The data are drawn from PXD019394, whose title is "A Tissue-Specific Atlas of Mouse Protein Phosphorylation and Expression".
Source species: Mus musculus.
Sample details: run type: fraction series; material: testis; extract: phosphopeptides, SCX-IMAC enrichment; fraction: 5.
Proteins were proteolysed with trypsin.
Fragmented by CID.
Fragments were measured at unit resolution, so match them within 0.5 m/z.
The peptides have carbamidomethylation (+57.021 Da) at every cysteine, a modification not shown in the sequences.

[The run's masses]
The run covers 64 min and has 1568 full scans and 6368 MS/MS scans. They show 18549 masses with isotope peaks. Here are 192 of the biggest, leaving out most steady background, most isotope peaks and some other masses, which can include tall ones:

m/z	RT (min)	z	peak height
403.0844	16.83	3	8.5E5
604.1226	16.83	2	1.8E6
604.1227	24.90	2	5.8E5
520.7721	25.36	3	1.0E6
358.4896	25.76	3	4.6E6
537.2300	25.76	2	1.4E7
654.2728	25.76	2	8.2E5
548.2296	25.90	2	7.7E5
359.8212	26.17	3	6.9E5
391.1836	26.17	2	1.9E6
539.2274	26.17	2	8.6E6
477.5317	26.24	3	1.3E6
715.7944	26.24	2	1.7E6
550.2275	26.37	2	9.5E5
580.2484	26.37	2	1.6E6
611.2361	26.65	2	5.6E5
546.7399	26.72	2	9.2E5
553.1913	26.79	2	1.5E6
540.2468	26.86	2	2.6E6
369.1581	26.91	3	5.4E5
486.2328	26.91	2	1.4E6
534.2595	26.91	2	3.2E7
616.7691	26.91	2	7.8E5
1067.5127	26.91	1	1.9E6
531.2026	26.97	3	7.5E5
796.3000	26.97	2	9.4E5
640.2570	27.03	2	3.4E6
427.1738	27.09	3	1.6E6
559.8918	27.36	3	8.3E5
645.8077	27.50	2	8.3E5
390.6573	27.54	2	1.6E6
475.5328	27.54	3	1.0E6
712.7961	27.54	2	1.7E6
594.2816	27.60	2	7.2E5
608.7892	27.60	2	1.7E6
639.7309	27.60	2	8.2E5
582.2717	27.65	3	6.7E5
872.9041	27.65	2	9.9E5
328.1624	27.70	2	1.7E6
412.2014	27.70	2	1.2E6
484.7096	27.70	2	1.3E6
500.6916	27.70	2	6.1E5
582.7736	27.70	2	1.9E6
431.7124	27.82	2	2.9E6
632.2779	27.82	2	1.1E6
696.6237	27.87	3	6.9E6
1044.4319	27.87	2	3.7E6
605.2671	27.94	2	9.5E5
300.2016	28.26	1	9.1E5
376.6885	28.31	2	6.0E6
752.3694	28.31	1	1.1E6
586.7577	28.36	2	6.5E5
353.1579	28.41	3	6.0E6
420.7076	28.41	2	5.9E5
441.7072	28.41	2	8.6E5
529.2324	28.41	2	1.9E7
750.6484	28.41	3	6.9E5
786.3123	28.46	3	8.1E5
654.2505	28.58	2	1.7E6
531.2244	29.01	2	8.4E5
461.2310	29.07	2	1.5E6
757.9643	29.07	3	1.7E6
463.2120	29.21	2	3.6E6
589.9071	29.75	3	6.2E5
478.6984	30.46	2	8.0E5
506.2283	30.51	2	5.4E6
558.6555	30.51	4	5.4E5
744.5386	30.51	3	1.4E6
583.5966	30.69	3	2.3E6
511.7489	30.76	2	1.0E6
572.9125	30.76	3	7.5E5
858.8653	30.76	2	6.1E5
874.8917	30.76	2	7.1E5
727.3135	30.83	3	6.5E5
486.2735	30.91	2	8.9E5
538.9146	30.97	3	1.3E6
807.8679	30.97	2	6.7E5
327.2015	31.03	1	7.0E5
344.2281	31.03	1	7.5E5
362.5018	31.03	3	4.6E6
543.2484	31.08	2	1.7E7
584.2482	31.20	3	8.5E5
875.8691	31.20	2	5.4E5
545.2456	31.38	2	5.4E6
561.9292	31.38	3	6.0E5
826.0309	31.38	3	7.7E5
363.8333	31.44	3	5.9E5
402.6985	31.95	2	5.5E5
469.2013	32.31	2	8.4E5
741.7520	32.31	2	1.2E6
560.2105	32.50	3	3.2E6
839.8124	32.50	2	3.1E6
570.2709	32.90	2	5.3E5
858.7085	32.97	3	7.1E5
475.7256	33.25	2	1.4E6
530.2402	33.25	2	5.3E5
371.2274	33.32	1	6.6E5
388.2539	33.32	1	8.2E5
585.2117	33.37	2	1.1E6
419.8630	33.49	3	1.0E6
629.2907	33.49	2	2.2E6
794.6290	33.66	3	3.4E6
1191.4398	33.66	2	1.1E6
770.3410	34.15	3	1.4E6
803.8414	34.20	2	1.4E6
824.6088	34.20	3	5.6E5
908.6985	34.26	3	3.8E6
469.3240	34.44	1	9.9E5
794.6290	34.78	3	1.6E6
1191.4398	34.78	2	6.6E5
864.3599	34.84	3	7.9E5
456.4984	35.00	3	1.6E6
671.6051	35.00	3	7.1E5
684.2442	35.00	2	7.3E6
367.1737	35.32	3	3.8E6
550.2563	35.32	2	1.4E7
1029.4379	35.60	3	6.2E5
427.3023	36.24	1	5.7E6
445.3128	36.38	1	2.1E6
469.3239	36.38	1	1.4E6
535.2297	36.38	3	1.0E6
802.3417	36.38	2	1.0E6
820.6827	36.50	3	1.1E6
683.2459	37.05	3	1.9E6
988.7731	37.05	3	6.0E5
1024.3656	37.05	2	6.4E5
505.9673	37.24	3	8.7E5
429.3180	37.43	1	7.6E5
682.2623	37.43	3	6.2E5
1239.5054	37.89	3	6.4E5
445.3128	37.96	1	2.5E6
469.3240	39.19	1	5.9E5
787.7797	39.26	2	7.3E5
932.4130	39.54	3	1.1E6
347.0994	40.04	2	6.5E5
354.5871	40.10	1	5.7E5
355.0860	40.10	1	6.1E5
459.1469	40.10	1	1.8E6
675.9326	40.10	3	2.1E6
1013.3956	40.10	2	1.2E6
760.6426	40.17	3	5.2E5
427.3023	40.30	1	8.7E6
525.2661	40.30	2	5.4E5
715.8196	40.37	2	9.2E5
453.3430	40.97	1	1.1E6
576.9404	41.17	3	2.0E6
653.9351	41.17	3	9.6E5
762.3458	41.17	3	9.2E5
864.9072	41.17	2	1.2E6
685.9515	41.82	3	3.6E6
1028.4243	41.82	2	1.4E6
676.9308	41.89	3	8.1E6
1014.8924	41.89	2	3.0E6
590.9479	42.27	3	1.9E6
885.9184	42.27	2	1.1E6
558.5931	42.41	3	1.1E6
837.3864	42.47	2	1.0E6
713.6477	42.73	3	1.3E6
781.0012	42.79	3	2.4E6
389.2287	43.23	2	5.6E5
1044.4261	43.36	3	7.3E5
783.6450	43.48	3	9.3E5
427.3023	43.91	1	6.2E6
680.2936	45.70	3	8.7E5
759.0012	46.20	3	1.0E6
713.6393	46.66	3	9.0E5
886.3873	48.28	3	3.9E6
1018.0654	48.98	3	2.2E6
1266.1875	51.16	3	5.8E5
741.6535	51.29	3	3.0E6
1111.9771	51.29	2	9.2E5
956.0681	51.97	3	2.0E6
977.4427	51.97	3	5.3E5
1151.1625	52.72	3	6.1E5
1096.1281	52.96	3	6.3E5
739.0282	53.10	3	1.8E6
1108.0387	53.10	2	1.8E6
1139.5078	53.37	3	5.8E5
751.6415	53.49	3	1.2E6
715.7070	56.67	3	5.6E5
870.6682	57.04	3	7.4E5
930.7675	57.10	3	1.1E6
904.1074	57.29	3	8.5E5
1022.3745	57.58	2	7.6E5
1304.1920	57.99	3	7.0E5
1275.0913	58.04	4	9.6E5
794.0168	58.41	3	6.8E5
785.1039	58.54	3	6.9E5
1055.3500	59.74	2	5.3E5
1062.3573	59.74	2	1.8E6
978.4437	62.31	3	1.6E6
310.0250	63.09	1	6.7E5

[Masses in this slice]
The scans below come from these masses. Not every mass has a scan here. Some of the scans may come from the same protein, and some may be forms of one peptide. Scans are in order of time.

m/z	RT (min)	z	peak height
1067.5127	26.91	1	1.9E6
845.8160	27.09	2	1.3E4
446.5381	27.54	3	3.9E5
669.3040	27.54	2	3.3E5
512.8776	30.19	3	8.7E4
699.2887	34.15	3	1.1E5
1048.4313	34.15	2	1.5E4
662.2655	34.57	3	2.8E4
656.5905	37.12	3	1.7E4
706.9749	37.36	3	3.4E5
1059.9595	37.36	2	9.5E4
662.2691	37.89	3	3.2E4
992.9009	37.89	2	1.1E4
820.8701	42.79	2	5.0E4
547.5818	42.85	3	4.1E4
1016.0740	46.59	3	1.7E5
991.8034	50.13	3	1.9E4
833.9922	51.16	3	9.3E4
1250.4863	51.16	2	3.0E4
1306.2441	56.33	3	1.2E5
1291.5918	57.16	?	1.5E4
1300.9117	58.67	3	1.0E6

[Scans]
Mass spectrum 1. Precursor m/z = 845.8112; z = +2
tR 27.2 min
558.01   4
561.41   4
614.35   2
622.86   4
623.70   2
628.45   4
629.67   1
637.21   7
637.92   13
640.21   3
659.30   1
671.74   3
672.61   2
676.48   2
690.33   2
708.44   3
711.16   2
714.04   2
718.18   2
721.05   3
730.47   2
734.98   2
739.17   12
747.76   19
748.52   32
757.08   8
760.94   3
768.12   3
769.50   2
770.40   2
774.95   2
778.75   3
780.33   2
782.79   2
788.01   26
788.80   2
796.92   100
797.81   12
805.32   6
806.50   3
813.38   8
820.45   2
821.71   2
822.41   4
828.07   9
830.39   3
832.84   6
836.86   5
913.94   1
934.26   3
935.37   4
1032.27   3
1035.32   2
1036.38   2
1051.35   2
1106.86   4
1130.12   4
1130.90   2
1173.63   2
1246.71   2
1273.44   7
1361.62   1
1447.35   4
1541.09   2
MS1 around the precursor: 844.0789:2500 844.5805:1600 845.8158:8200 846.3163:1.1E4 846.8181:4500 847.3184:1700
Interpretation: SYS(+79.97)S(+79.97)ATEEDSAKQK [70%]; alternatively S(+79.97)YSS(+79.97)ATEEDSAKQK [10%]; alternatively SYS(+79.97)SAT(+79.97)EEDSAKQK [5%]; alternatively something unlisted [15%]
Same sequence; the site is what is uncertain.
From: Protein SREK1IP1 (Srek1ip1, Q4V9W2)
Peak identities, assuming the first:
558.01   4 <b5-H3PO4>
561.41   4 <y5>
614.35   2 <?>
622.86   4 <?>
623.70   2 <?>
628.45   4 <?>
629.67   1 <?>
637.21   7 <y11^2>
637.92   13 <b5-H2O>
640.21   3 <?>
659.30   1 <?>
671.74   3 <y12-H3PO4^2>
672.61   2 <?>
676.48   2 <y6>
690.33   2 <?>
708.44   3 <?>
711.16   2 <?>
714.04   2 <?>
718.18   2 <?>
721.05   3 <?>
730.47   2 <?>
734.98   2 <?>
739.17   12 <b6-H2O>
747.76   19 <?>
748.52   32 <?>
757.08   8 <b6>
760.94   3 <?>
768.12   3 <?>
769.50   2 <?>
770.40   2 <?>
774.95   2 <?>
778.75   3 <?>
780.33   2 <?>
782.79   2 <?>
788.01   26 <b7-H3PO4>
788.80   2 <?>
796.92   100 <precursor-H3PO4^2>
797.81   12 <?>
805.32   6 <y7>
806.50   3 <y7 isotope>
813.38   8 <?>
820.45   2 <?>
821.71   2 <?>
822.41   4 <?>
828.07   9 <?>
830.39   3 <?>
832.84   6 <?>
836.86   5 <precursor-H2O^2>
913.94   1 <?>
934.26   3 <y8>
935.37   4 <?>
1032.27   3 <b9-H3PO4>
1035.32   2 <?>
1036.38   2 <?>
1051.35   2 <?>
1106.86   4 <?>
1130.12   4 <b9>
1130.90   2 <?>
1173.63   2 <?>
1246.71   2 <?>
1273.44   7 <y11>
1361.62   1 <?>
1447.35   4 <?>
1541.09   2 <?>

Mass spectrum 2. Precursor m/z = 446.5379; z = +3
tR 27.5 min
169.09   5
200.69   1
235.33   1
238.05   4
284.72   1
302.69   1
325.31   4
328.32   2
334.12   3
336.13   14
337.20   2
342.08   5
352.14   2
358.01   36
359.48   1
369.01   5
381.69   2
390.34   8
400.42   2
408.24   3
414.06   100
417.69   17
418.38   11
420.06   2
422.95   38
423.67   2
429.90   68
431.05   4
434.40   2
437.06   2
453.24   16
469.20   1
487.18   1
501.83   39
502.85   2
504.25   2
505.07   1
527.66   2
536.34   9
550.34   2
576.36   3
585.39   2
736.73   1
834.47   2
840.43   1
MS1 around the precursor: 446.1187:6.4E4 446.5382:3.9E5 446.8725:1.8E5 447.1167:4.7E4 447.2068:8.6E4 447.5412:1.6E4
Interpretation: APS(+79.97)PAPAVS(+79.97)PKR [99%]
From: Splicing factor, arginine/serine-rich 19 (Scaf1, Q5U4C3)
Peak identities:
169.09   5 <b2>
200.69   1 <?>
235.33   1 <?>
238.05   4 <b3-H3PO4>
284.72   1 <?>
302.69   1 <?>
325.31   4 <?>
328.32   2 <?>
334.12   3 <?>
336.13   14 <b3>
337.20   2 <?>
342.08   5 <?>
352.14   2 <?>
358.01   36 <y10-H3PO4^3>
359.48   1 <?>
369.01   5 <?>
381.69   2 <?>
390.34   8 <?>
400.42   2 <?>
408.24   3 <?>
414.06   100 <precursor-H3PO4^3>
417.69   17 <y7^2>
418.38   11 <?>
420.06   2 <?>
422.95   38 <y11^3>
423.67   2 <?>
429.90   68 <?>
431.05   4 <?>
434.40   2 <?>
437.06   2 <?>
453.24   16 <y8^2>
469.20   1 <?>
487.18   1 <?>
501.83   39 <y9^2>
502.85   2 <?>
504.25   2 <?>
505.07   1 <?>
527.66   2 <?>
536.34   9 <y10-H3PO4^2>
550.34   2 <y4-NH3>
576.36   3 <y10-H2O^2>
585.39   2 <?>
736.73   1 <?>
834.47   2 <?>
840.43   1 <b9-H3PO4>

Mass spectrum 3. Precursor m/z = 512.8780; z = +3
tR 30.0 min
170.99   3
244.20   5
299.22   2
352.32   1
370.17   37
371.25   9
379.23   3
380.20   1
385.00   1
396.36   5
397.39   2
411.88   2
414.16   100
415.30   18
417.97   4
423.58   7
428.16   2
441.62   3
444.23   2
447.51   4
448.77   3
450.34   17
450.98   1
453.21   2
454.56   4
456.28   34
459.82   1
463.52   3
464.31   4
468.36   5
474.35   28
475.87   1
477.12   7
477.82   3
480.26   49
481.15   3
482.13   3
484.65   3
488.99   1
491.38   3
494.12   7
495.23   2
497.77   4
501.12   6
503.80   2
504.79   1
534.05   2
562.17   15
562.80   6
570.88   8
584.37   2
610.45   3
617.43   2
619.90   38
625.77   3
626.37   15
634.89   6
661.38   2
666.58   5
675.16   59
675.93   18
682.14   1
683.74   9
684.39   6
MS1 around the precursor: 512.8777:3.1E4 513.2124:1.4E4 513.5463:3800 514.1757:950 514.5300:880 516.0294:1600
Interpretation: GLQDGLRS(+79.97)SSNS(+79.97)R [45%]; alternatively GLQDGLRSS(+79.97)SNS(+79.97)R [30%]; alternatively GLQDGLRS(+79.97)SS(+79.97)NSR [10%]; alternatively GLQDGLRSS(+79.97)S(+79.97)NSR [10%]
Same sequence; the site is what is uncertain.
From: Guanine nucleotide-binding protein-like 1 (Gnl1, P36916)
Peak identities, assuming the first:
170.99   3 <b2>
244.20   5 <y2-H3PO4>
299.22   2 <b3>
352.32   1 <?>
370.17   37 <?>
371.25   9 <?>
379.23   3 <?>
380.20   1 <?>
385.00   1 <?>
396.36   5 <?>
397.39   2 <?>
411.88   2 <?>
414.16   100 <b4>
415.30   18 <b4 isotope>
417.97   4 <?>
423.58   7 <?>
428.16   2 <y7-H3PO4^2>
441.62   3 <?>
444.23   2 <?>
447.51   4 <?>
448.77   3 <b9-H3PO4^2>
450.34   17 <y11-H2O^3>
450.98   1 <?>
453.21   2 <?>
454.56   4 <?>
456.28   34 <y3>
459.82   1 <?>
463.52   3 <?>
464.31   4 <?>
468.36   5 <?>
474.35   28 <?>
475.87   1 <?>
477.12   7 <y7^2>
477.82   3 <?>
480.26   49 <precursor-H3PO4^3>
481.15   3 <?>
482.13   3 <?>
484.65   3 <?>
488.99   1 <?>
491.38   3 <?>
494.12   7 <?>
495.23   2 <?>
497.77   4 <b9^2>
501.12   6 <?>
503.80   2 <?>
504.79   1 <?>
534.05   2 <?>
562.17   15 <y9^2>
562.80   6 <?>
570.88   8 <y10-H3PO4^2>
584.37   2 <?>
610.45   3 <?>
617.43   2 <?>
619.90   38 <y10^2>
625.77   3 <?>
626.37   15 <?>
634.89   6 <y11-H3PO4^2>
661.38   2 <?>
666.58   5 <?>
675.16   59 <?>
675.93   18 <?>
682.14   1 <?>
683.74   9 <y11^2>
684.39   6 <?>

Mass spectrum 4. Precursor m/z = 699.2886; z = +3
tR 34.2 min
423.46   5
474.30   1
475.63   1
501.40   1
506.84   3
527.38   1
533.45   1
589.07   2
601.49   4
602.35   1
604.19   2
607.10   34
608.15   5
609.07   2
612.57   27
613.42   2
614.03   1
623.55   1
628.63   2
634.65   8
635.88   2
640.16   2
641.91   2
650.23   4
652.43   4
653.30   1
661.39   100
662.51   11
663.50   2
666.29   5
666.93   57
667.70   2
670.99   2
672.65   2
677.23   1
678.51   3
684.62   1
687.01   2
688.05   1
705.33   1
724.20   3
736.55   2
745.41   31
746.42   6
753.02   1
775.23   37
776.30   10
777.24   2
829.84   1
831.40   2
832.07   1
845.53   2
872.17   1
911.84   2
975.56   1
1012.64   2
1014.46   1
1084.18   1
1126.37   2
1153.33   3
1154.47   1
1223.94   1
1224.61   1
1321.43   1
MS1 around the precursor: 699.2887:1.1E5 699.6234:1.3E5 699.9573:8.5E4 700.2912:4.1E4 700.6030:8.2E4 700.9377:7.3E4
Interpretation: (-17.03)-QRS(+79.97)GDPAPPDS(+79.97)PSWEAKK [95%]
From: Splicing factor, arginine/serine-rich 19 (Scaf1, Q5U4C3)
Peak identities:
423.46   5 <y7^2>
474.30   1 <?>
475.63   1 <?>
501.40   1 <?>
506.84   3 <y8^2>
527.38   1 <?>
533.45   1 <?>
589.07   2 <b5-H2O>
601.49   4 <?>
602.35   1 <?>
604.19   2 <?>
607.10   34 <b5>
608.15   5 <b5 isotope>
609.07   2 <?>
612.57   27 <y11-H3PO4^2 or y10^2>
613.42   2 <?>
614.03   1 <?>
623.55   1 <?>
628.63   2 <?>
634.65   8 <?>
635.88   2 <?>
640.16   2 <?>
641.91   2 <?>
650.23   4 <?>
652.43   4 <y11-H2O^2>
653.30   1 <?>
661.39   100 <y5>
662.51   11 <y5 isotope>
663.50   2 <?>
666.29   5 <?>
666.93   57 <precursor-H3PO4^3>
667.70   2 <?>
670.99   2 <?>
672.65   2 <?>
677.23   1 <?>
678.51   3 <?>
684.62   1 <?>
687.01   2 <?>
688.05   1 <?>
705.33   1 <?>
724.20   3 <?>
736.55   2 <y13-H2O^2>
745.41   31 <y13^2>
746.42   6 <?>
753.02   1 <?>
775.23   37 <b7>
776.30   10 <b7 isotope>
777.24   2 <?>
829.84   1 <?>
831.40   2 <?>
832.07   1 <?>
845.53   2 <?>
872.17   1 <?>
911.84   2 <?>
975.56   1 <?>
1012.64   2 <y8>
1014.46   1 <?>
1084.18   1 <?>
1126.37   2 <?>
1153.33   3 <b11-H3PO4>
1154.47   1 <b11-H3PO4 isotope>
1223.94   1 <?>
1224.61   1 <?>
1321.43   1 <?>

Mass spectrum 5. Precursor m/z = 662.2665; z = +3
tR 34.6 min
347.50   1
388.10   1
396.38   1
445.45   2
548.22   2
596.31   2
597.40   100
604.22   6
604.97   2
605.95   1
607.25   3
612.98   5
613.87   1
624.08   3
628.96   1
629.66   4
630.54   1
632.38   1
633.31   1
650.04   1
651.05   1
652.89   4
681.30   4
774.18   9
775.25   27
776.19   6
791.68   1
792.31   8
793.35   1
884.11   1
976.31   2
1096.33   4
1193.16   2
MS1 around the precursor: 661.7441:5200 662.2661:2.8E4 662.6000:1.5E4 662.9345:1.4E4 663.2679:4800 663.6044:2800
Interpretation: QRS(+79.97)GDPAPPDS(+79.97)PSWEAK [70%]; alternatively QRS(+79.97)GDPAPPDSPS(+79.97)WEAK [20%]
Same sequence; the site is what is uncertain.
From: Splicing factor, arginine/serine-rich 19 (Scaf1, Q5U4C3)
Peak identities, assuming the first:
347.50   1 <?>
388.10   1 <?>
396.38   1 <?>
445.45   2 <?>
548.22   2 <y10-H3PO4^2>
596.31   2 <?>
597.40   100 <y10^2>
604.22   6 <?>
604.97   2 <?>
605.95   1 <?>
607.25   3 <b5-NH3>
612.98   5 <?>
613.87   1 <?>
624.08   3 <b5>
628.96   1 <?>
629.66   4 <precursor-H3PO4^3>
630.54   1 <?>
632.38   1 <?>
633.31   1 <?>
650.04   1 <?>
651.05   1 <?>
652.89   4 <?>
681.30   4 <y12^2>
774.18   9 <b7-H2O>
775.25   27 <b7-NH3>
776.19   6 <b7-NH3 isotope>
791.68   1 <?>
792.31   8 <b7>
793.35   1 <b7 isotope>
884.11   1 <?>
976.31   2 <?>
1096.33   4 <y9>
1193.16   2 <y10>

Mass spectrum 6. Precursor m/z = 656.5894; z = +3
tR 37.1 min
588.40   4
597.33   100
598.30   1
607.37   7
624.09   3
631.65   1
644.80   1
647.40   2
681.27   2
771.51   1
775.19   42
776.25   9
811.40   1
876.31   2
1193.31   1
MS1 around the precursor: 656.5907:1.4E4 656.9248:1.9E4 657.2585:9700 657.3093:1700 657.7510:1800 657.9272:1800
Interpretation: (-17.03)-QRS(+79.97)GDPAPPDS(+79.97)PSWEAK [50%]; alternatively (-17.03)-QRS(+79.97)GDPAPPDSPS(+79.97)WEAK [10%]; alternatively something unlisted [40%]
Same sequence; the site is what is uncertain.
From: Splicing factor, arginine/serine-rich 19 (Scaf1, Q5U4C3), if the peptide is right
Peak identities, assuming the first:
588.40   4 <y10-H2O^2>
597.33   100 <y10^2>
598.30   1 <?>
607.37   7 <b5>
624.09   3 <?>
631.65   1 <?>
644.80   1 <?>
647.40   2 <?>
681.27   2 <?>
771.51   1 <?>
775.19   42 <b7>
776.25   9 <b7 isotope>
811.40   1 <?>
876.31   2 <?>
1193.31   1 <?>

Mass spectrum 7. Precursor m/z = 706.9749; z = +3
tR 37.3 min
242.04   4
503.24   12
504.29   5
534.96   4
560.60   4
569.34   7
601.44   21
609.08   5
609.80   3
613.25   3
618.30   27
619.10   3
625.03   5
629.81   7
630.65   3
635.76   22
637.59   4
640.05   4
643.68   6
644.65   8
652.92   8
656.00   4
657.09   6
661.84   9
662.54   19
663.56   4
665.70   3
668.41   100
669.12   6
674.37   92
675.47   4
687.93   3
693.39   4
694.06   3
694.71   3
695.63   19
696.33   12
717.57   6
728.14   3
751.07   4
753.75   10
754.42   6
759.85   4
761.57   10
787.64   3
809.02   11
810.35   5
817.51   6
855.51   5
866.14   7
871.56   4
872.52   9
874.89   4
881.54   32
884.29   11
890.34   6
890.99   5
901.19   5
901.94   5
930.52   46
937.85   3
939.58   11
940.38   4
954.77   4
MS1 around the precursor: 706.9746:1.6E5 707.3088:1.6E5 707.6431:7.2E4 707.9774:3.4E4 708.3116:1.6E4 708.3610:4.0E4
Interpretation: LQEELDRS(+79.97)PS(+79.97)SVDGSAIR [65%]; alternatively LQEELDRS(+79.97)PSS(+79.97)VDGSAIR [30%]; alternatively LQEELDRSPS(+79.97)S(+79.97)VDGSAIR [5%]
Same sequence; the site is what is uncertain.
From: Cilia- and flagella-associated protein 119 (Cfap119, Q6NZQ0)
Peak identities, assuming the first:
242.04   4 <b2>
503.24   12 <y5>
504.29   5 <y5 isotope>
534.96   4 <?>
560.60   4 <?>
569.34   7 <y11-H3PO4^2>
601.44   21 <?>
609.08   5 <?>
609.80   3 <?>
613.25   3 <b5>
618.30   27 <y6 or y11^2>
619.10   3 <?>
625.03   5 <?>
629.81   7 <?>
630.65   3 <?>
635.76   22 <?>
637.59   4 <?>
640.05   4 <?>
643.68   6 <?>
644.65   8 <?>
652.92   8 <b11-H3PO4^2>
656.00   4 <?>
657.09   6 <?>
661.84   9 <?>
662.54   19 <?>
663.56   4 <?>
665.70   3 <?>
668.41   100 <?>
669.12   6 <?>
674.37   92 <precursor-H3PO4^3>
675.47   4 <?>
687.93   3 <?>
693.39   4 <?>
694.06   3 <?>
694.71   3 <?>
695.63   19 <?>
696.33   12 <y12^2>
717.57   6 <?>
728.14   3 <?>
751.07   4 <?>
753.75   10 <y13^2>
754.42   6 <?>
759.85   4 <b13-H3PO4^2>
761.57   10 <y14-H3PO4^2>
787.64   3 <?>
809.02   11 <b13^2>
810.35   5 <y14^2>
817.51   6 <?>
855.51   5 <?>
866.14   7 <?>
871.56   4 <?>
872.52   9 <?>
874.89   4 <y15^2>
881.54   32 <?>
884.29   11 <b7>
890.34   6 <?>
890.99   5 <?>
901.19   5 <?>
901.94   5 <?>
930.52   46 <y16-H2O^2>
937.85   3 <?>
939.58   11 <y16^2>
940.38   4 <?>
954.77   4 <?>

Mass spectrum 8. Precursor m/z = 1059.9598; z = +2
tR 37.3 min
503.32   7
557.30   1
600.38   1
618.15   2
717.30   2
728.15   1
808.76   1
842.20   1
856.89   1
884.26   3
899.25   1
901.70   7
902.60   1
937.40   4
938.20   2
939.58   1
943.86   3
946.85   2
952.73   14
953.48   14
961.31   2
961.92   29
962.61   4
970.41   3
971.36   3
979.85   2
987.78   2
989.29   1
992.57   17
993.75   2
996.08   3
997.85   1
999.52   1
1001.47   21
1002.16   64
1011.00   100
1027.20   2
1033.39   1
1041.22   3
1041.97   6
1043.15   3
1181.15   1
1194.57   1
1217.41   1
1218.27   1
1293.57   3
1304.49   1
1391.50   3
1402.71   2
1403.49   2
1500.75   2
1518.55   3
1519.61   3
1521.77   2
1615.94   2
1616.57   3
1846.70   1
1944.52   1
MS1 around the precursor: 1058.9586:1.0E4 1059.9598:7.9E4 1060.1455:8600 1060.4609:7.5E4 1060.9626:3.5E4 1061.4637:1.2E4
Interpretation: LQEELDRS(+79.97)PS(+79.97)SVDGSAIR [75%]; alternatively LQEELDRS(+79.97)PSS(+79.97)VDGSAIR [25%]
Same sequence; the site is what is uncertain.
From: Cilia- and flagella-associated protein 119 (Cfap119, Q6NZQ0)
Peak identities, assuming the first:
503.32   7 <y5>
557.30   1 <?>
600.38   1 <?>
618.15   2 <?>
717.30   2 <y7>
728.15   1 <?>
808.76   1 <?>
842.20   1 <?>
856.89   1 <?>
884.26   3 <b7>
899.25   1 <?>
901.70   7 <?>
902.60   1 <?>
937.40   4 <?>
938.20   2 <?>
939.58   1 <?>
943.86   3 <?>
946.85   2 <?>
952.73   14 <?>
953.48   14 <?>
961.31   2 <?>
961.92   29 <?>
962.61   4 <?>
970.41   3 <y10-H3PO4>
971.36   3 <y9>
979.85   2 <?>
987.78   2 <?>
989.29   1 <?>
992.57   17 <?>
993.75   2 <?>
996.08   3 <?>
997.85   1 <?>
999.52   1 <?>
1001.47   21 <?>
1002.16   64 <?>
1011.00   100 <precursor-H3PO4^2>
1027.20   2 <?>
1033.39   1 <b8-H2O>
1041.22   3 <?>
1041.97   6 <?>
1043.15   3 <?>
1181.15   1 <?>
1194.57   1 <?>
1217.41   1 <?>
1218.27   1 <?>
1293.57   3 <y12-H3PO4>
1304.49   1 <b11-H3PO4>
1391.50   3 <y12>
1402.71   2 <?>
1403.49   2 <?>
1500.75   2 <?>
1518.55   3 <b13-H3PO4>
1519.61   3 <b13-H3PO4 isotope>
1521.77   2 <?>
1615.94   2 <?>
1616.57   3 <b13>
1846.70   1 <b17-H3PO4>
1944.52   1 <?>

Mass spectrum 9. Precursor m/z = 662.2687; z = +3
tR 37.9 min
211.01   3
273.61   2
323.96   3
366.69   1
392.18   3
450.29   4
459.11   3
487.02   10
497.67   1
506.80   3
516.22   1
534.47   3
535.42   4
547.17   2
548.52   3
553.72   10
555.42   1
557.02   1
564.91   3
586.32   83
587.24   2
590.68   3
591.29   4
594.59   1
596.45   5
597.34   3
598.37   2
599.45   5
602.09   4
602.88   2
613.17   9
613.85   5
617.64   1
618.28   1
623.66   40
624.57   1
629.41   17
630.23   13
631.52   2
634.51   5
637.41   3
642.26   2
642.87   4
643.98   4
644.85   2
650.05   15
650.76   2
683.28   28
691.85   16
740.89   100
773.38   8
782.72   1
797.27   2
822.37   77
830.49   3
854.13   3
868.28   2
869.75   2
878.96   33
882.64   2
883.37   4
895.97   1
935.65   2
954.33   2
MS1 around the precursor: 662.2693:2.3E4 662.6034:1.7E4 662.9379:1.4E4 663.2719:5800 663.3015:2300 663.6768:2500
Interpretation: EVLYDS(+79.97)EGLS(+79.97)ADERGGK [99%]
From: Splicing factor, arginine/serine-rich 19 (Scaf1, Q5U4C3)
Peak identities:
211.01   3 <?>
273.61   2 <y5^2>
323.96   3 <?>
366.69   1 <?>
392.18   3 <?>
450.29   4 <?>
459.11   3 <?>
487.02   10 <?>
497.67   1 <?>
506.80   3 <y9^2>
516.22   1 <?>
534.47   3 <?>
535.42   4 <?>
547.17   2 <?>
548.52   3 <?>
553.72   10 <y15-H3PO4^3>
555.42   1 <?>
557.02   1 <?>
564.91   3 <?>
586.32   83 <y15^3>
587.24   2 <?>
590.68   3 <?>
591.29   4 <?>
594.59   1 <?>
596.45   5 <?>
597.34   3 <?>
598.37   2 <?>
599.45   5 <?>
602.09   4 <?>
602.88   2 <?>
613.17   9 <?>
613.85   5 <?>
617.64   1 <?>
618.28   1 <?>
623.66   40 <?>
624.57   1 <?>
629.41   17 <?>
630.23   13 <?>
631.52   2 <?>
634.51   5 <y12-H3PO4^2>
637.41   3 <?>
642.26   2 <?>
642.87   4 <?>
643.98   4 <?>
644.85   2 <?>
650.05   15 <?>
650.76   2 <?>
683.28   28 <y12^2>
691.85   16 <y13-H3PO4^2>
740.89   100 <y13^2>
773.38   8 <y14-H3PO4^2>
782.72   1 <?>
797.27   2 <?>
822.37   77 <y14^2>
830.49   3 <?>
854.13   3 <?>
868.28   2 <?>
869.75   2 <?>
878.96   33 <y15^2>
882.64   2 <?>
883.37   4 <?>
895.97   1 <?>
935.65   2 <?>
954.33   2 <?>

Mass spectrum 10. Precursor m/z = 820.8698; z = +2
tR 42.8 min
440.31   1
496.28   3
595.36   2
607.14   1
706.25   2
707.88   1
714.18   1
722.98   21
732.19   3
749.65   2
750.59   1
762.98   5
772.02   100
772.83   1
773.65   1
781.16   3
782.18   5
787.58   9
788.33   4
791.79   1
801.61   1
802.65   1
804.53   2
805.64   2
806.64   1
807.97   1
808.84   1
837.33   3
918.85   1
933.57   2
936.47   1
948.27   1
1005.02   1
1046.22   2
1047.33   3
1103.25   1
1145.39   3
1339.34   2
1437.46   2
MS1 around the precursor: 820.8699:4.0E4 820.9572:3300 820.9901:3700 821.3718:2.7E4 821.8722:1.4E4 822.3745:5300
Interpretation: TRS(+79.97)LS(+79.97)VEIVYEGK [60%]; alternatively T(+79.97)RSLS(+79.97)VEIVYEGK [35%]
Same sequence; the site is what is uncertain.
From: E3 ubiquitin-protein ligase Topors (Topors, Q80Z37)
Peak identities, assuming the first:
440.31   1 <b4-H3PO4>
496.28   3 <y4>
595.36   2 <y5>
607.14   1 <b5-H3PO4>
706.25   2 <b6-H3PO4>
707.88   1 <?>
714.18   1 <?>
722.98   21 <?>
732.19   3 <?>
749.65   2 <?>
750.59   1 <?>
762.98   5 <?>
772.02   100 <precursor-H3PO4^2>
772.83   1 <?>
773.65   1 <?>
781.16   3 <?>
782.18   5 <?>
787.58   9 <?>
788.33   4 <?>
791.79   1 <?>
801.61   1 <?>
802.65   1 <?>
804.53   2 <?>
805.64   2 <?>
806.64   1 <?>
807.97   1 <?>
808.84   1 <?>
837.33   3 <y7>
918.85   1 <?>
933.57   2 <?>
936.47   1 <?>
948.27   1 <?>
1005.02   1 <?>
1046.22   2 <?>
1047.33   3 <b9-H3PO4>
1103.25   1 <?>
1145.39   3 <b9>
1339.34   2 <?>
1437.46   2 <?>

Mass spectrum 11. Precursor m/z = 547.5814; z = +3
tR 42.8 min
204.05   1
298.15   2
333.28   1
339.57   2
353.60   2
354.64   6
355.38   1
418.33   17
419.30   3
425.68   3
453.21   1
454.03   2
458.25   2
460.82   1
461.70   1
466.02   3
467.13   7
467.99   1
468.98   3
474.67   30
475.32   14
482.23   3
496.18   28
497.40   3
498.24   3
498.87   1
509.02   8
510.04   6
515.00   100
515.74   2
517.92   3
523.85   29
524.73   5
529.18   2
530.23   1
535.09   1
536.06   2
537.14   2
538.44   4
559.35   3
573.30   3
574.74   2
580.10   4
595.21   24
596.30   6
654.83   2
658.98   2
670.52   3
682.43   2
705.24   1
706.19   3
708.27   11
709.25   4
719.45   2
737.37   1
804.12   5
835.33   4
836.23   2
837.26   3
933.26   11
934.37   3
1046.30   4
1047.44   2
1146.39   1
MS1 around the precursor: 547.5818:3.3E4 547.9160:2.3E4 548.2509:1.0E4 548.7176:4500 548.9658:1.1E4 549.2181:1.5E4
Interpretation: TRS(+79.97)LS(+79.97)VEIVYEGK [55%]; alternatively T(+79.97)RSLS(+79.97)VEIVYEGK [25%]; alternatively T(+79.97)RS(+79.97)LSVEIVYEGK [20%]
Same sequence; the site is what is uncertain.
From: E3 ubiquitin-protein ligase Topors (Topors, Q80Z37)
Peak identities, assuming the first:
204.05   1 <y2>
298.15   2 <?>
333.28   1 <?>
339.57   2 <?>
353.60   2 <b6-H3PO4^2>
354.64   6 <y6^2>
355.38   1 <?>
418.33   17 <b7-H3PO4^2>
419.30   3 <?>
425.68   3 <?>
453.21   1 <?>
454.03   2 <?>
458.25   2 <?>
460.82   1 <?>
461.70   1 <?>
466.02   3 <?>
467.13   7 <b7^2>
467.99   1 <?>
468.98   3 <?>
474.67   30 <b8-H3PO4^2>
475.32   14 <?>
482.23   3 <?>
496.18   28 <y4>
497.40   3 <?>
498.24   3 <?>
498.87   1 <?>
509.02   8 <?>
510.04   6 <?>
515.00   100 <precursor-H3PO4^3>
515.74   2 <?>
517.92   3 <?>
523.85   29 <b8^2>
524.73   5 <?>
529.18   2 <?>
530.23   1 <?>
535.09   1 <?>
536.06   2 <?>
537.14   2 <?>
538.44   4 <?>
559.35   3 <?>
573.30   3 <b9^2>
574.74   2 <?>
580.10   4 <?>
595.21   24 <y5>
596.30   6 <y5 isotope>
654.83   2 <b10^2>
658.98   2 <?>
670.52   3 <b11-H3PO4^2>
682.43   2 <?>
705.24   1 <?>
706.19   3 <b6-H3PO4>
708.27   11 <y6>
709.25   4 <y6 isotope>
719.45   2 <b11^2>
737.37   1 <?>
804.12   5 <b6>
835.33   4 <b7-H3PO4>
836.23   2 <b7-H3PO4 isotope>
837.26   3 <y7>
933.26   11 <b7>
934.37   3 <b7 isotope>
1046.30   4 <b8>
1047.44   2 <?>
1146.39   1 <?>

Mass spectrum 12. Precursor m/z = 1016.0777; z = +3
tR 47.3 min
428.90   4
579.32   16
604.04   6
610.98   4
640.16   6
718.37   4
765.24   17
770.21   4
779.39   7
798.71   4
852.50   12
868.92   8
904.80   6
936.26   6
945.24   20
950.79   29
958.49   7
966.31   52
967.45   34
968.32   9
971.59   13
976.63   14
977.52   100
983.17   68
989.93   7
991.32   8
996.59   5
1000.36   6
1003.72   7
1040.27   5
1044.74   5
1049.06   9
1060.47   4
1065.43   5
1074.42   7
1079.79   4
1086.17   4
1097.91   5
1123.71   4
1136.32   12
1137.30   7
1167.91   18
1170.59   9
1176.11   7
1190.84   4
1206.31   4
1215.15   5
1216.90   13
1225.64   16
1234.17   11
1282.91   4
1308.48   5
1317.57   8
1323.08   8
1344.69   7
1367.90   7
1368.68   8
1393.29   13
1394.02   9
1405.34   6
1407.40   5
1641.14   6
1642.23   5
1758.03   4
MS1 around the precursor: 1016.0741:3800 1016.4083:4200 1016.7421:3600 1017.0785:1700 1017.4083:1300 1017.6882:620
Interpretation: MESTEENEDRLATS(+79.97)S(+79.97)PEQSWPSTFK [45%]; alternatively MESTEENEDRLAT(+79.97)SS(+79.97)PEQSWPSTFK [25%]; alternatively MESTEENEDRLATSS(+79.97)PEQS(+79.97)WPSTFK [5%]; alternatively MESTEENEDRLAT(+79.97)S(+79.97)SPEQSWPSTFK [5%]; alternatively something unlisted [20%]
Same sequence; the site is what is uncertain.
From: Protein PML (Pml, Q60953), if the peptide is right
Peak identities, assuming the first:
428.90   4 <?>
579.32   16 <y5>
604.04   6 <y10^2>
610.98   4 <?>
640.16   6 <?>
718.37   4 <?>
765.24   17 <y6>
770.21   4 <?>
779.39   7 <?>
798.71   4 <?>
852.50   12 <y7>
868.92   8 <?>
904.80   6 <?>
936.26   6 <?>
945.24   20 <?>
950.79   29 <?>
958.49   7 <?>
966.31   52 <?>
967.45   34 <?>
968.32   9 <?>
971.59   13 <?>
976.63   14 <?>
977.52   100 <?>
983.17   68 <?>
989.93   7 <?>
991.32   8 <y16^2>
996.59   5 <?>
1000.36   6 <?>
1003.72   7 <?>
1040.27   5 <?>
1044.74   5 <?>
1049.06   9 <y17^2 or b18-H3PO4^2>
1060.47   4 <?>
1065.43   5 <b9>
1074.42   7 <?>
1079.79   4 <?>
1086.17   4 <?>
1097.91   5 <b18^2>
1123.71   4 <?>
1136.32   12 <?>
1137.30   7 <?>
1167.91   18 <?>
1170.59   9 <y19^2>
1176.11   7 <?>
1190.84   4 <?>
1206.31   4 <?>
1215.15   5 <?>
1216.90   13 <?>
1225.64   16 <b20-H2O^2>
1234.17   11 <b21-H3PO4^2>
1282.91   4 <?>
1308.48   5 <?>
1317.57   8 <b11-NH3 or b22-H2O^2>
1323.08   8 <?>
1344.69   7 <y23-H3PO4^2>
1367.90   7 <?>
1368.68   8 <?>
1393.29   13 <?>
1394.02   9 <y23^2>
1405.34   6 <?>
1407.40   5 <?>
1641.14   6 <?>
1642.23   5 <?>
1758.03   4 <?>

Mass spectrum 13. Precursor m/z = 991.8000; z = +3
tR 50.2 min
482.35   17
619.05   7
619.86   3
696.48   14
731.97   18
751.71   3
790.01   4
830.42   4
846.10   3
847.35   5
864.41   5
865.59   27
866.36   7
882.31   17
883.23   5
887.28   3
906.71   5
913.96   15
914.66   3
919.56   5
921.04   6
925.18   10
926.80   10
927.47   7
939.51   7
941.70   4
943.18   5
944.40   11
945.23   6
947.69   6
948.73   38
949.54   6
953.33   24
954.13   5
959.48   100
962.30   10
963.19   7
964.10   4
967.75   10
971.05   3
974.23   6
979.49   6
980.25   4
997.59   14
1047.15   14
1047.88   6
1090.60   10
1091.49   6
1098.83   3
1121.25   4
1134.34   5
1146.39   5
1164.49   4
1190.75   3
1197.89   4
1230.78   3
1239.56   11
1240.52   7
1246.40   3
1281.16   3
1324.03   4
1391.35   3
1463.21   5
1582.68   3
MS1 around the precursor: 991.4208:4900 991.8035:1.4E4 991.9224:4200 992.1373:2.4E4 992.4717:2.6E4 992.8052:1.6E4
Interpretation: TVQS(+79.97)PNSSVPS(+79.97)PGLAGPVTMTSVHPPIR [80%]; alternatively T(+79.97)VQSPNSSVPS(+79.97)PGLAGPVTMTSVHPPIR [10%]
Same sequence; the site is what is uncertain.
From: Transcription intermediary factor 1-alpha (Trim24, Q64127)
Peak identities, assuming the first:
482.35   17 <y4>
619.05   7 <?>
619.86   3 <?>
696.48   14 <y13^2 or b7-H3PO4>
731.97   18 <y14^2>
751.71   3 <?>
790.01   4 <?>
830.42   4 <?>
846.10   3 <?>
847.35   5 <?>
864.41   5 <b8-NH3>
865.59   27 <y17^2>
866.36   7 <?>
882.31   17 <b9-H3PO4 or y25^3>
883.23   5 <?>
887.28   3 <?>
906.71   5 <y8>
913.96   15 <?>
914.66   3 <?>
919.56   5 <?>
921.04   6 <?>
925.18   10 <y26^3>
926.80   10 <?>
927.47   7 <?>
939.51   7 <?>
941.70   4 <?>
943.18   5 <?>
944.40   11 <?>
945.23   6 <?>
947.69   6 <?>
948.73   38 <y19-H3PO4^2 or y18^2>
949.54   6 <?>
953.33   24 <?>
954.13   5 <?>
959.48   100 <precursor-H3PO4^3>
962.30   10 <b9-H2O>
963.19   7 <b9-H2O isotope>
964.10   4 <?>
967.75   10 <?>
971.05   3 <?>
974.23   6 <?>
979.49   6 <b10-H3PO4>
980.25   4 <?>
997.59   14 <y19^2>
1047.15   14 <y20^2>
1047.88   6 <?>
1090.60   10 <y21^2>
1091.49   6 <?>
1098.83   3 <?>
1121.25   4 <?>
1134.34   5 <y22^2>
1146.39   5 <b11-H3PO4>
1164.49   4 <?>
1190.75   3 <y24-H3PO4^2>
1197.89   4 <b24-H3PO4^2>
1230.78   3 <?>
1239.56   11 <y24^2>
1240.52   7 <?>
1246.40   3 <?>
1281.16   3 <?>
1324.03   4 <?>
1391.35   3 <?>
1463.21   5 <?>
1582.68   3 <b15>

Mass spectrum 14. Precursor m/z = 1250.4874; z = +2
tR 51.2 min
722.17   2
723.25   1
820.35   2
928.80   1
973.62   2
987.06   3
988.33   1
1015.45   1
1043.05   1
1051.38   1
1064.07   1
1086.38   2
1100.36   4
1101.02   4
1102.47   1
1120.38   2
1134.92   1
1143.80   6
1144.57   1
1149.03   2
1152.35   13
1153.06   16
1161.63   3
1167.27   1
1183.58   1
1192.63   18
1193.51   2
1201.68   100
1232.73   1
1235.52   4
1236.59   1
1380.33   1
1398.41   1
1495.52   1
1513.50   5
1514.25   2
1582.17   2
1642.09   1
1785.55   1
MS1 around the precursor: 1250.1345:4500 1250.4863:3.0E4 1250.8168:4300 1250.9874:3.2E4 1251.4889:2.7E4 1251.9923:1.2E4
Interpretation: YPLDVQKEFDYDS(+79.97)PHGLDS(+79.97)D [99%]
From: Probable RNA polymerase II nuclear localization protein SLC7A6OS (Slc7a6os, Q7TPE5)
Peak identities:
722.17   2 <y7-H3PO4>
723.25   1 <?>
820.35   2 <?>
928.80   1 <?>
973.62   2 <b8>
987.06   3 <y8>
988.33   1 <?>
1015.45   1 <?>
1043.05   1 <?>
1051.38   1 <?>
1064.07   1 <?>
1086.38   2 <?>
1100.36   4 <b18^2>
1101.02   4 <?>
1102.47   1 <?>
1120.38   2 <?>
1134.92   1 <?>
1143.80   6 <?>
1144.57   1 <?>
1149.03   2 <?>
1152.35   13 <?>
1153.06   16 <?>
1161.63   3 <?>
1167.27   1 <y10-H3PO4>
1183.58   1 <?>
1192.63   18 <?>
1193.51   2 <?>
1201.68   100 <precursor-H3PO4^2>
1232.73   1 <?>
1235.52   4 <b10>
1236.59   1 <b10 isotope>
1380.33   1 <?>
1398.41   1 <?>
1495.52   1 <?>
1513.50   5 <b12>
1514.25   2 <?>
1582.17   2 <?>
1642.09   1 <?>
1785.55   1 <?>

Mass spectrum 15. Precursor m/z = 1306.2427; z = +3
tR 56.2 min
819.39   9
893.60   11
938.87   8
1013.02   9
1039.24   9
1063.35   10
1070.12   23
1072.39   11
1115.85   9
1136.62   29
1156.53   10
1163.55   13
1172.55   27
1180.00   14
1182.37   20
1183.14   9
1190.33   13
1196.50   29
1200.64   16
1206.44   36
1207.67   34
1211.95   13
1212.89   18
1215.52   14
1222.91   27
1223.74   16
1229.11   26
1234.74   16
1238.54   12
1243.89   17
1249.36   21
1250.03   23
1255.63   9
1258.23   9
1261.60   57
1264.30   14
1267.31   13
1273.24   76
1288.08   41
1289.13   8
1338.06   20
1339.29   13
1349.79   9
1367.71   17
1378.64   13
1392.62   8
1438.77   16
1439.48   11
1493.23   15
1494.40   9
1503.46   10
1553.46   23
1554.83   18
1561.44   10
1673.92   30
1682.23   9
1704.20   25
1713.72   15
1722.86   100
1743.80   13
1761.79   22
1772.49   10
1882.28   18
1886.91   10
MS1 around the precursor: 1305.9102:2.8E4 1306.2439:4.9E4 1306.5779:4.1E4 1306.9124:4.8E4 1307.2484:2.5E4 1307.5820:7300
Interpretation: LASSLPQTLKEESTSAENM(+15.99)SLETLRNS(+79.97)S(+79.97)PEDLFD as its M+1 isotope [85%]; alternatively LASSLPQTLKEESTSAENM(+15.99)SLET(+79.97)LRNSS(+79.97)PEDLFD as its M+1 isotope [5%]
Same sequence; the site is what is uncertain.
From: DNA repair protein XRCC4 (Xrcc4, Q924T3)
Peak identities, assuming the first:
819.39   9 <?>
893.60   11 <b9-H2O>
938.87   8 <?>
1013.02   9 <?>
1039.24   9 <?>
1063.35   10 <?>
1070.12   23 <?>
1072.39   11 <y17^2>
1115.85   9 <?>
1136.62   29 <?>
1156.53   10 <?>
1163.55   13 <?>
1172.55   27 <y19^2>
1180.00   14 <?>
1182.37   20 <b22^2>
1183.14   9 <?>
1190.33   13 <?>
1196.50   29 <?>
1200.64   16 <?>
1206.44   36 <?>
1207.67   34 <?>
1211.95   13 <?>
1212.89   18 <b32^3>
1215.52   14 <?>
1222.91   27 <?>
1223.74   16 <?>
1229.11   26 <?>
1234.74   16 <?>
1238.54   12 <?>
1243.89   17 <?>
1249.36   21 <?>
1250.03   23 <?>
1255.63   9 <?>
1258.23   9 <?>
1261.60   57 <?>
1264.30   14 <?>
1267.31   13 <?>
1273.24   76 <precursor-H3PO4^3>
1288.08   41 <?>
1289.13   8 <?>
1338.06   20 <?>
1339.29   13 <?>
1349.79   9 <?>
1367.71   17 <?>
1378.64   13 <?>
1392.62   8 <?>
1438.77   16 <?>
1439.48   11 <y24^2>
1493.23   15 <?>
1494.40   9 <?>
1503.46   10 <y25^2>
1553.46   23 <y12>
1554.83   18 <b15-H2O>
1561.44   10 <y27-H3PO4^2>
1673.92   30 <y29-H3PO4^2 or y28^2>
1682.23   9 <?>
1704.20   25 <b30^2>
1713.72   15 <?>
1722.86   100 <y29^2>
1743.80   13 <?>
1761.79   22 <b31^2>
1772.49   10 <?>
1882.28   18 <?>
1886.91   10 <b18>

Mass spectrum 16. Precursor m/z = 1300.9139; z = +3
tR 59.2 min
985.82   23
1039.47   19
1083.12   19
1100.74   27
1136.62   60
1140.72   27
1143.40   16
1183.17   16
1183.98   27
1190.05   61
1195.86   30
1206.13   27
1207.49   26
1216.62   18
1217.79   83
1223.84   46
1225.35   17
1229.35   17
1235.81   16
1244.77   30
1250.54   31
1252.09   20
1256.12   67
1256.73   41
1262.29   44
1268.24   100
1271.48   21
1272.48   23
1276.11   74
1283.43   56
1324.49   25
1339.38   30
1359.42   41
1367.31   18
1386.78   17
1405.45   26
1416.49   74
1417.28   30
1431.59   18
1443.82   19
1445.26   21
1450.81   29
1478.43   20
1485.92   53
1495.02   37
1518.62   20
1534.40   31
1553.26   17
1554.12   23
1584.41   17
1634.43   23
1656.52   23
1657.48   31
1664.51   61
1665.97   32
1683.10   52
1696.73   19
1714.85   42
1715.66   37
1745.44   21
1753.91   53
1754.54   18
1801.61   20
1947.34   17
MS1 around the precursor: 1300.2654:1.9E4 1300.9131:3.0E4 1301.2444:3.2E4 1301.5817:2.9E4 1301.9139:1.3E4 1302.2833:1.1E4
Interpretation: LASSLPQTLKEESTSAENMSLETLRNS(+79.97)S(+79.97)PEDLFD as its M+1 isotope [30%]; alternatively LASSLPQTLKEES(+79.97)TSAENMSLETLRNSS(+79.97)PEDLFD as its M+1 isotope [15%]; alternatively LASSLPQTLKEESTS(+79.97)AENMSLETLRNSS(+79.97)PEDLFD as its M+1 isotope [15%]; alternatively LASSLPQTLKEESTSAENMS(+79.97)LETLRNSS(+79.97)PEDLFD as its M+1 isotope [10%]; alternatively something unlisted [30%]
Same sequence; the site is what is uncertain.
From: DNA repair protein XRCC4 (Xrcc4, Q924T3), if the peptide is right
Peak identities, assuming the first:
985.82   23 <?>
1039.47   19 <b10>
1083.12   19 <?>
1100.74   27 <b21-H2O^2>
1136.62   60 <?>
1140.72   27 <?>
1143.40   16 <?>
1183.17   16 <y9>
1183.98   27 <?>
1190.05   61 <?>
1195.86   30 <?>
1206.13   27 <?>
1207.49   26 <?>
1216.62   18 <?>
1217.79   83 <?>
1223.84   46 <?>
1225.35   17 <?>
1229.35   17 <?>
1235.81   16 <?>
1244.77   30 <?>
1250.54   31 <?>
1252.09   20 <?>
1256.12   67 <?>
1256.73   41 <?>
1262.29   44 <?>
1268.24   100 <precursor-H3PO4^3>
1271.48   21 <?>
1272.48   23 <?>
1276.11   74 <?>
1283.43   56 <?>
1324.49   25 <?>
1339.38   30 <y10>
1359.42   41 <b25^2>
1367.31   18 <?>
1386.78   17 <?>
1405.45   26 <?>
1416.49   74 <b26^2>
1417.28   30 <?>
1431.59   18 <?>
1443.82   19 <?>
1445.26   21 <?>
1450.81   29 <b27-H3PO4^2>
1478.43   20 <?>
1485.92   53 <b14>
1495.02   37 <y25^2>
1518.62   20 <?>
1534.40   31 <b28-H3PO4^2>
1553.26   17 <?>
1554.12   23 <?>
1584.41   17 <?>
1634.43   23 <?>
1656.52   23 <?>
1657.48   31 <?>
1664.51   61 <?>
1665.97   32 <y29-H3PO4^2 or y28^2>
1683.10   52 <?>
1696.73   19 <b30^2>
1714.85   42 <y29^2>
1715.66   37 <?>
1745.44   21 <?>
1753.91   53 <b31^2>
1754.54   18 <?>
1801.61   20 <?>
1947.34   17 <?>

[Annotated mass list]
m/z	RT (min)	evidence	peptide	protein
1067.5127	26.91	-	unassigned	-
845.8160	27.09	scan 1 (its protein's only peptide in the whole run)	SYS(+79.97)S(+79.97)ATEEDSAKQK (site uncertain)	Srek1ip1 (rests on one peptide)
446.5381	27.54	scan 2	APS(+79.97)PAPAVS(+79.97)PKR	Scaf1
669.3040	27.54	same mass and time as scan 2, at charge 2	APS(+79.97)PAPAVS(+79.97)PKR	Scaf1
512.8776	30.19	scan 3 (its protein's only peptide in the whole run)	GLQDGLRS(+79.97)SSNS(+79.97)R (site uncertain)	Gnl1 (rests on one peptide)
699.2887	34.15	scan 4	(-17.03)-QRS(+79.97)GDPAPPDS(+79.97)PSWEAKK	Scaf1
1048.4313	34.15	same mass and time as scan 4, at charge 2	(-17.03)-QRS(+79.97)GDPAPPDS(+79.97)PSWEAKK	Scaf1
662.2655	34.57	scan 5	QRS(+79.97)GDPAPPDS(+79.97)PSWEAK (site uncertain)	Scaf1
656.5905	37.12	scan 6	(-17.03)-QRS(+79.97)GDPAPPDS(+79.97)PSWEAK (only a guess)	Scaf1, if the peptide is right
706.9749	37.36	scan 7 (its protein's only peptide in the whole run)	LQEELDRS(+79.97)PS(+79.97)SVDGSAIR (site uncertain)	Cfap119 (rests on one peptide)
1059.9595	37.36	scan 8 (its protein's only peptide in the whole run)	LQEELDRS(+79.97)PS(+79.97)SVDGSAIR (site uncertain)	Cfap119 (rests on one peptide)
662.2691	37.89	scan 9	EVLYDS(+79.97)EGLS(+79.97)ADERGGK	Scaf1
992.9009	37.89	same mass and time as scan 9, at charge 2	EVLYDS(+79.97)EGLS(+79.97)ADERGGK	Scaf1
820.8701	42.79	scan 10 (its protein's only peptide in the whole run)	TRS(+79.97)LS(+79.97)VEIVYEGK (site uncertain)	Topors (rests on one peptide)
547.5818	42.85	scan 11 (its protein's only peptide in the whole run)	TRS(+79.97)LS(+79.97)VEIVYEGK (site uncertain)	Topors (rests on one peptide)
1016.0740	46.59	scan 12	MESTEENEDRLATS(+79.97)S(+79.97)PEQSWPSTFK (only a guess)	Pml, if the peptide is right
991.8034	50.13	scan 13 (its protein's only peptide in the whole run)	TVQS(+79.97)PNSSVPS(+79.97)PGLAGPVTMTSVHPPIR (site uncertain)	Trim24 (rests on one peptide)
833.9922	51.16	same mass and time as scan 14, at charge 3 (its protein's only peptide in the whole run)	YPLDVQKEFDYDS(+79.97)PHGLDS(+79.97)D	Slc7a6os (rests on one peptide)
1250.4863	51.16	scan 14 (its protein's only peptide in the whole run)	YPLDVQKEFDYDS(+79.97)PHGLDS(+79.97)D	Slc7a6os (rests on one peptide)
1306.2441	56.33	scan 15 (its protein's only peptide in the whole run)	LASSLPQTLKEESTSAENM(+15.99)SLETLRNS(+79.97)S(+79.97)PEDLFD as its M+1 isotope (site uncertain)	Xrcc4 (rests on one peptide)
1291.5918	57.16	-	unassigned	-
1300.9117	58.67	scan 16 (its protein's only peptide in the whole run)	LASSLPQTLKEESTSAENMSLETLRNS(+79.97)S(+79.97)PEDLFD as its M+1 isotope (only a guess)	Xrcc4, if the peptide is right (rests on one peptide)

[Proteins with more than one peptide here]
- Scans 2, 4, 5 and 9: 4 peptides of Splicing factor, arginine/serine-rich 19 (Scaf1, Q5U4C3). These scans cover residues 508-525 and 674-702 of its 1256 residues. Scan 6 may belong here too.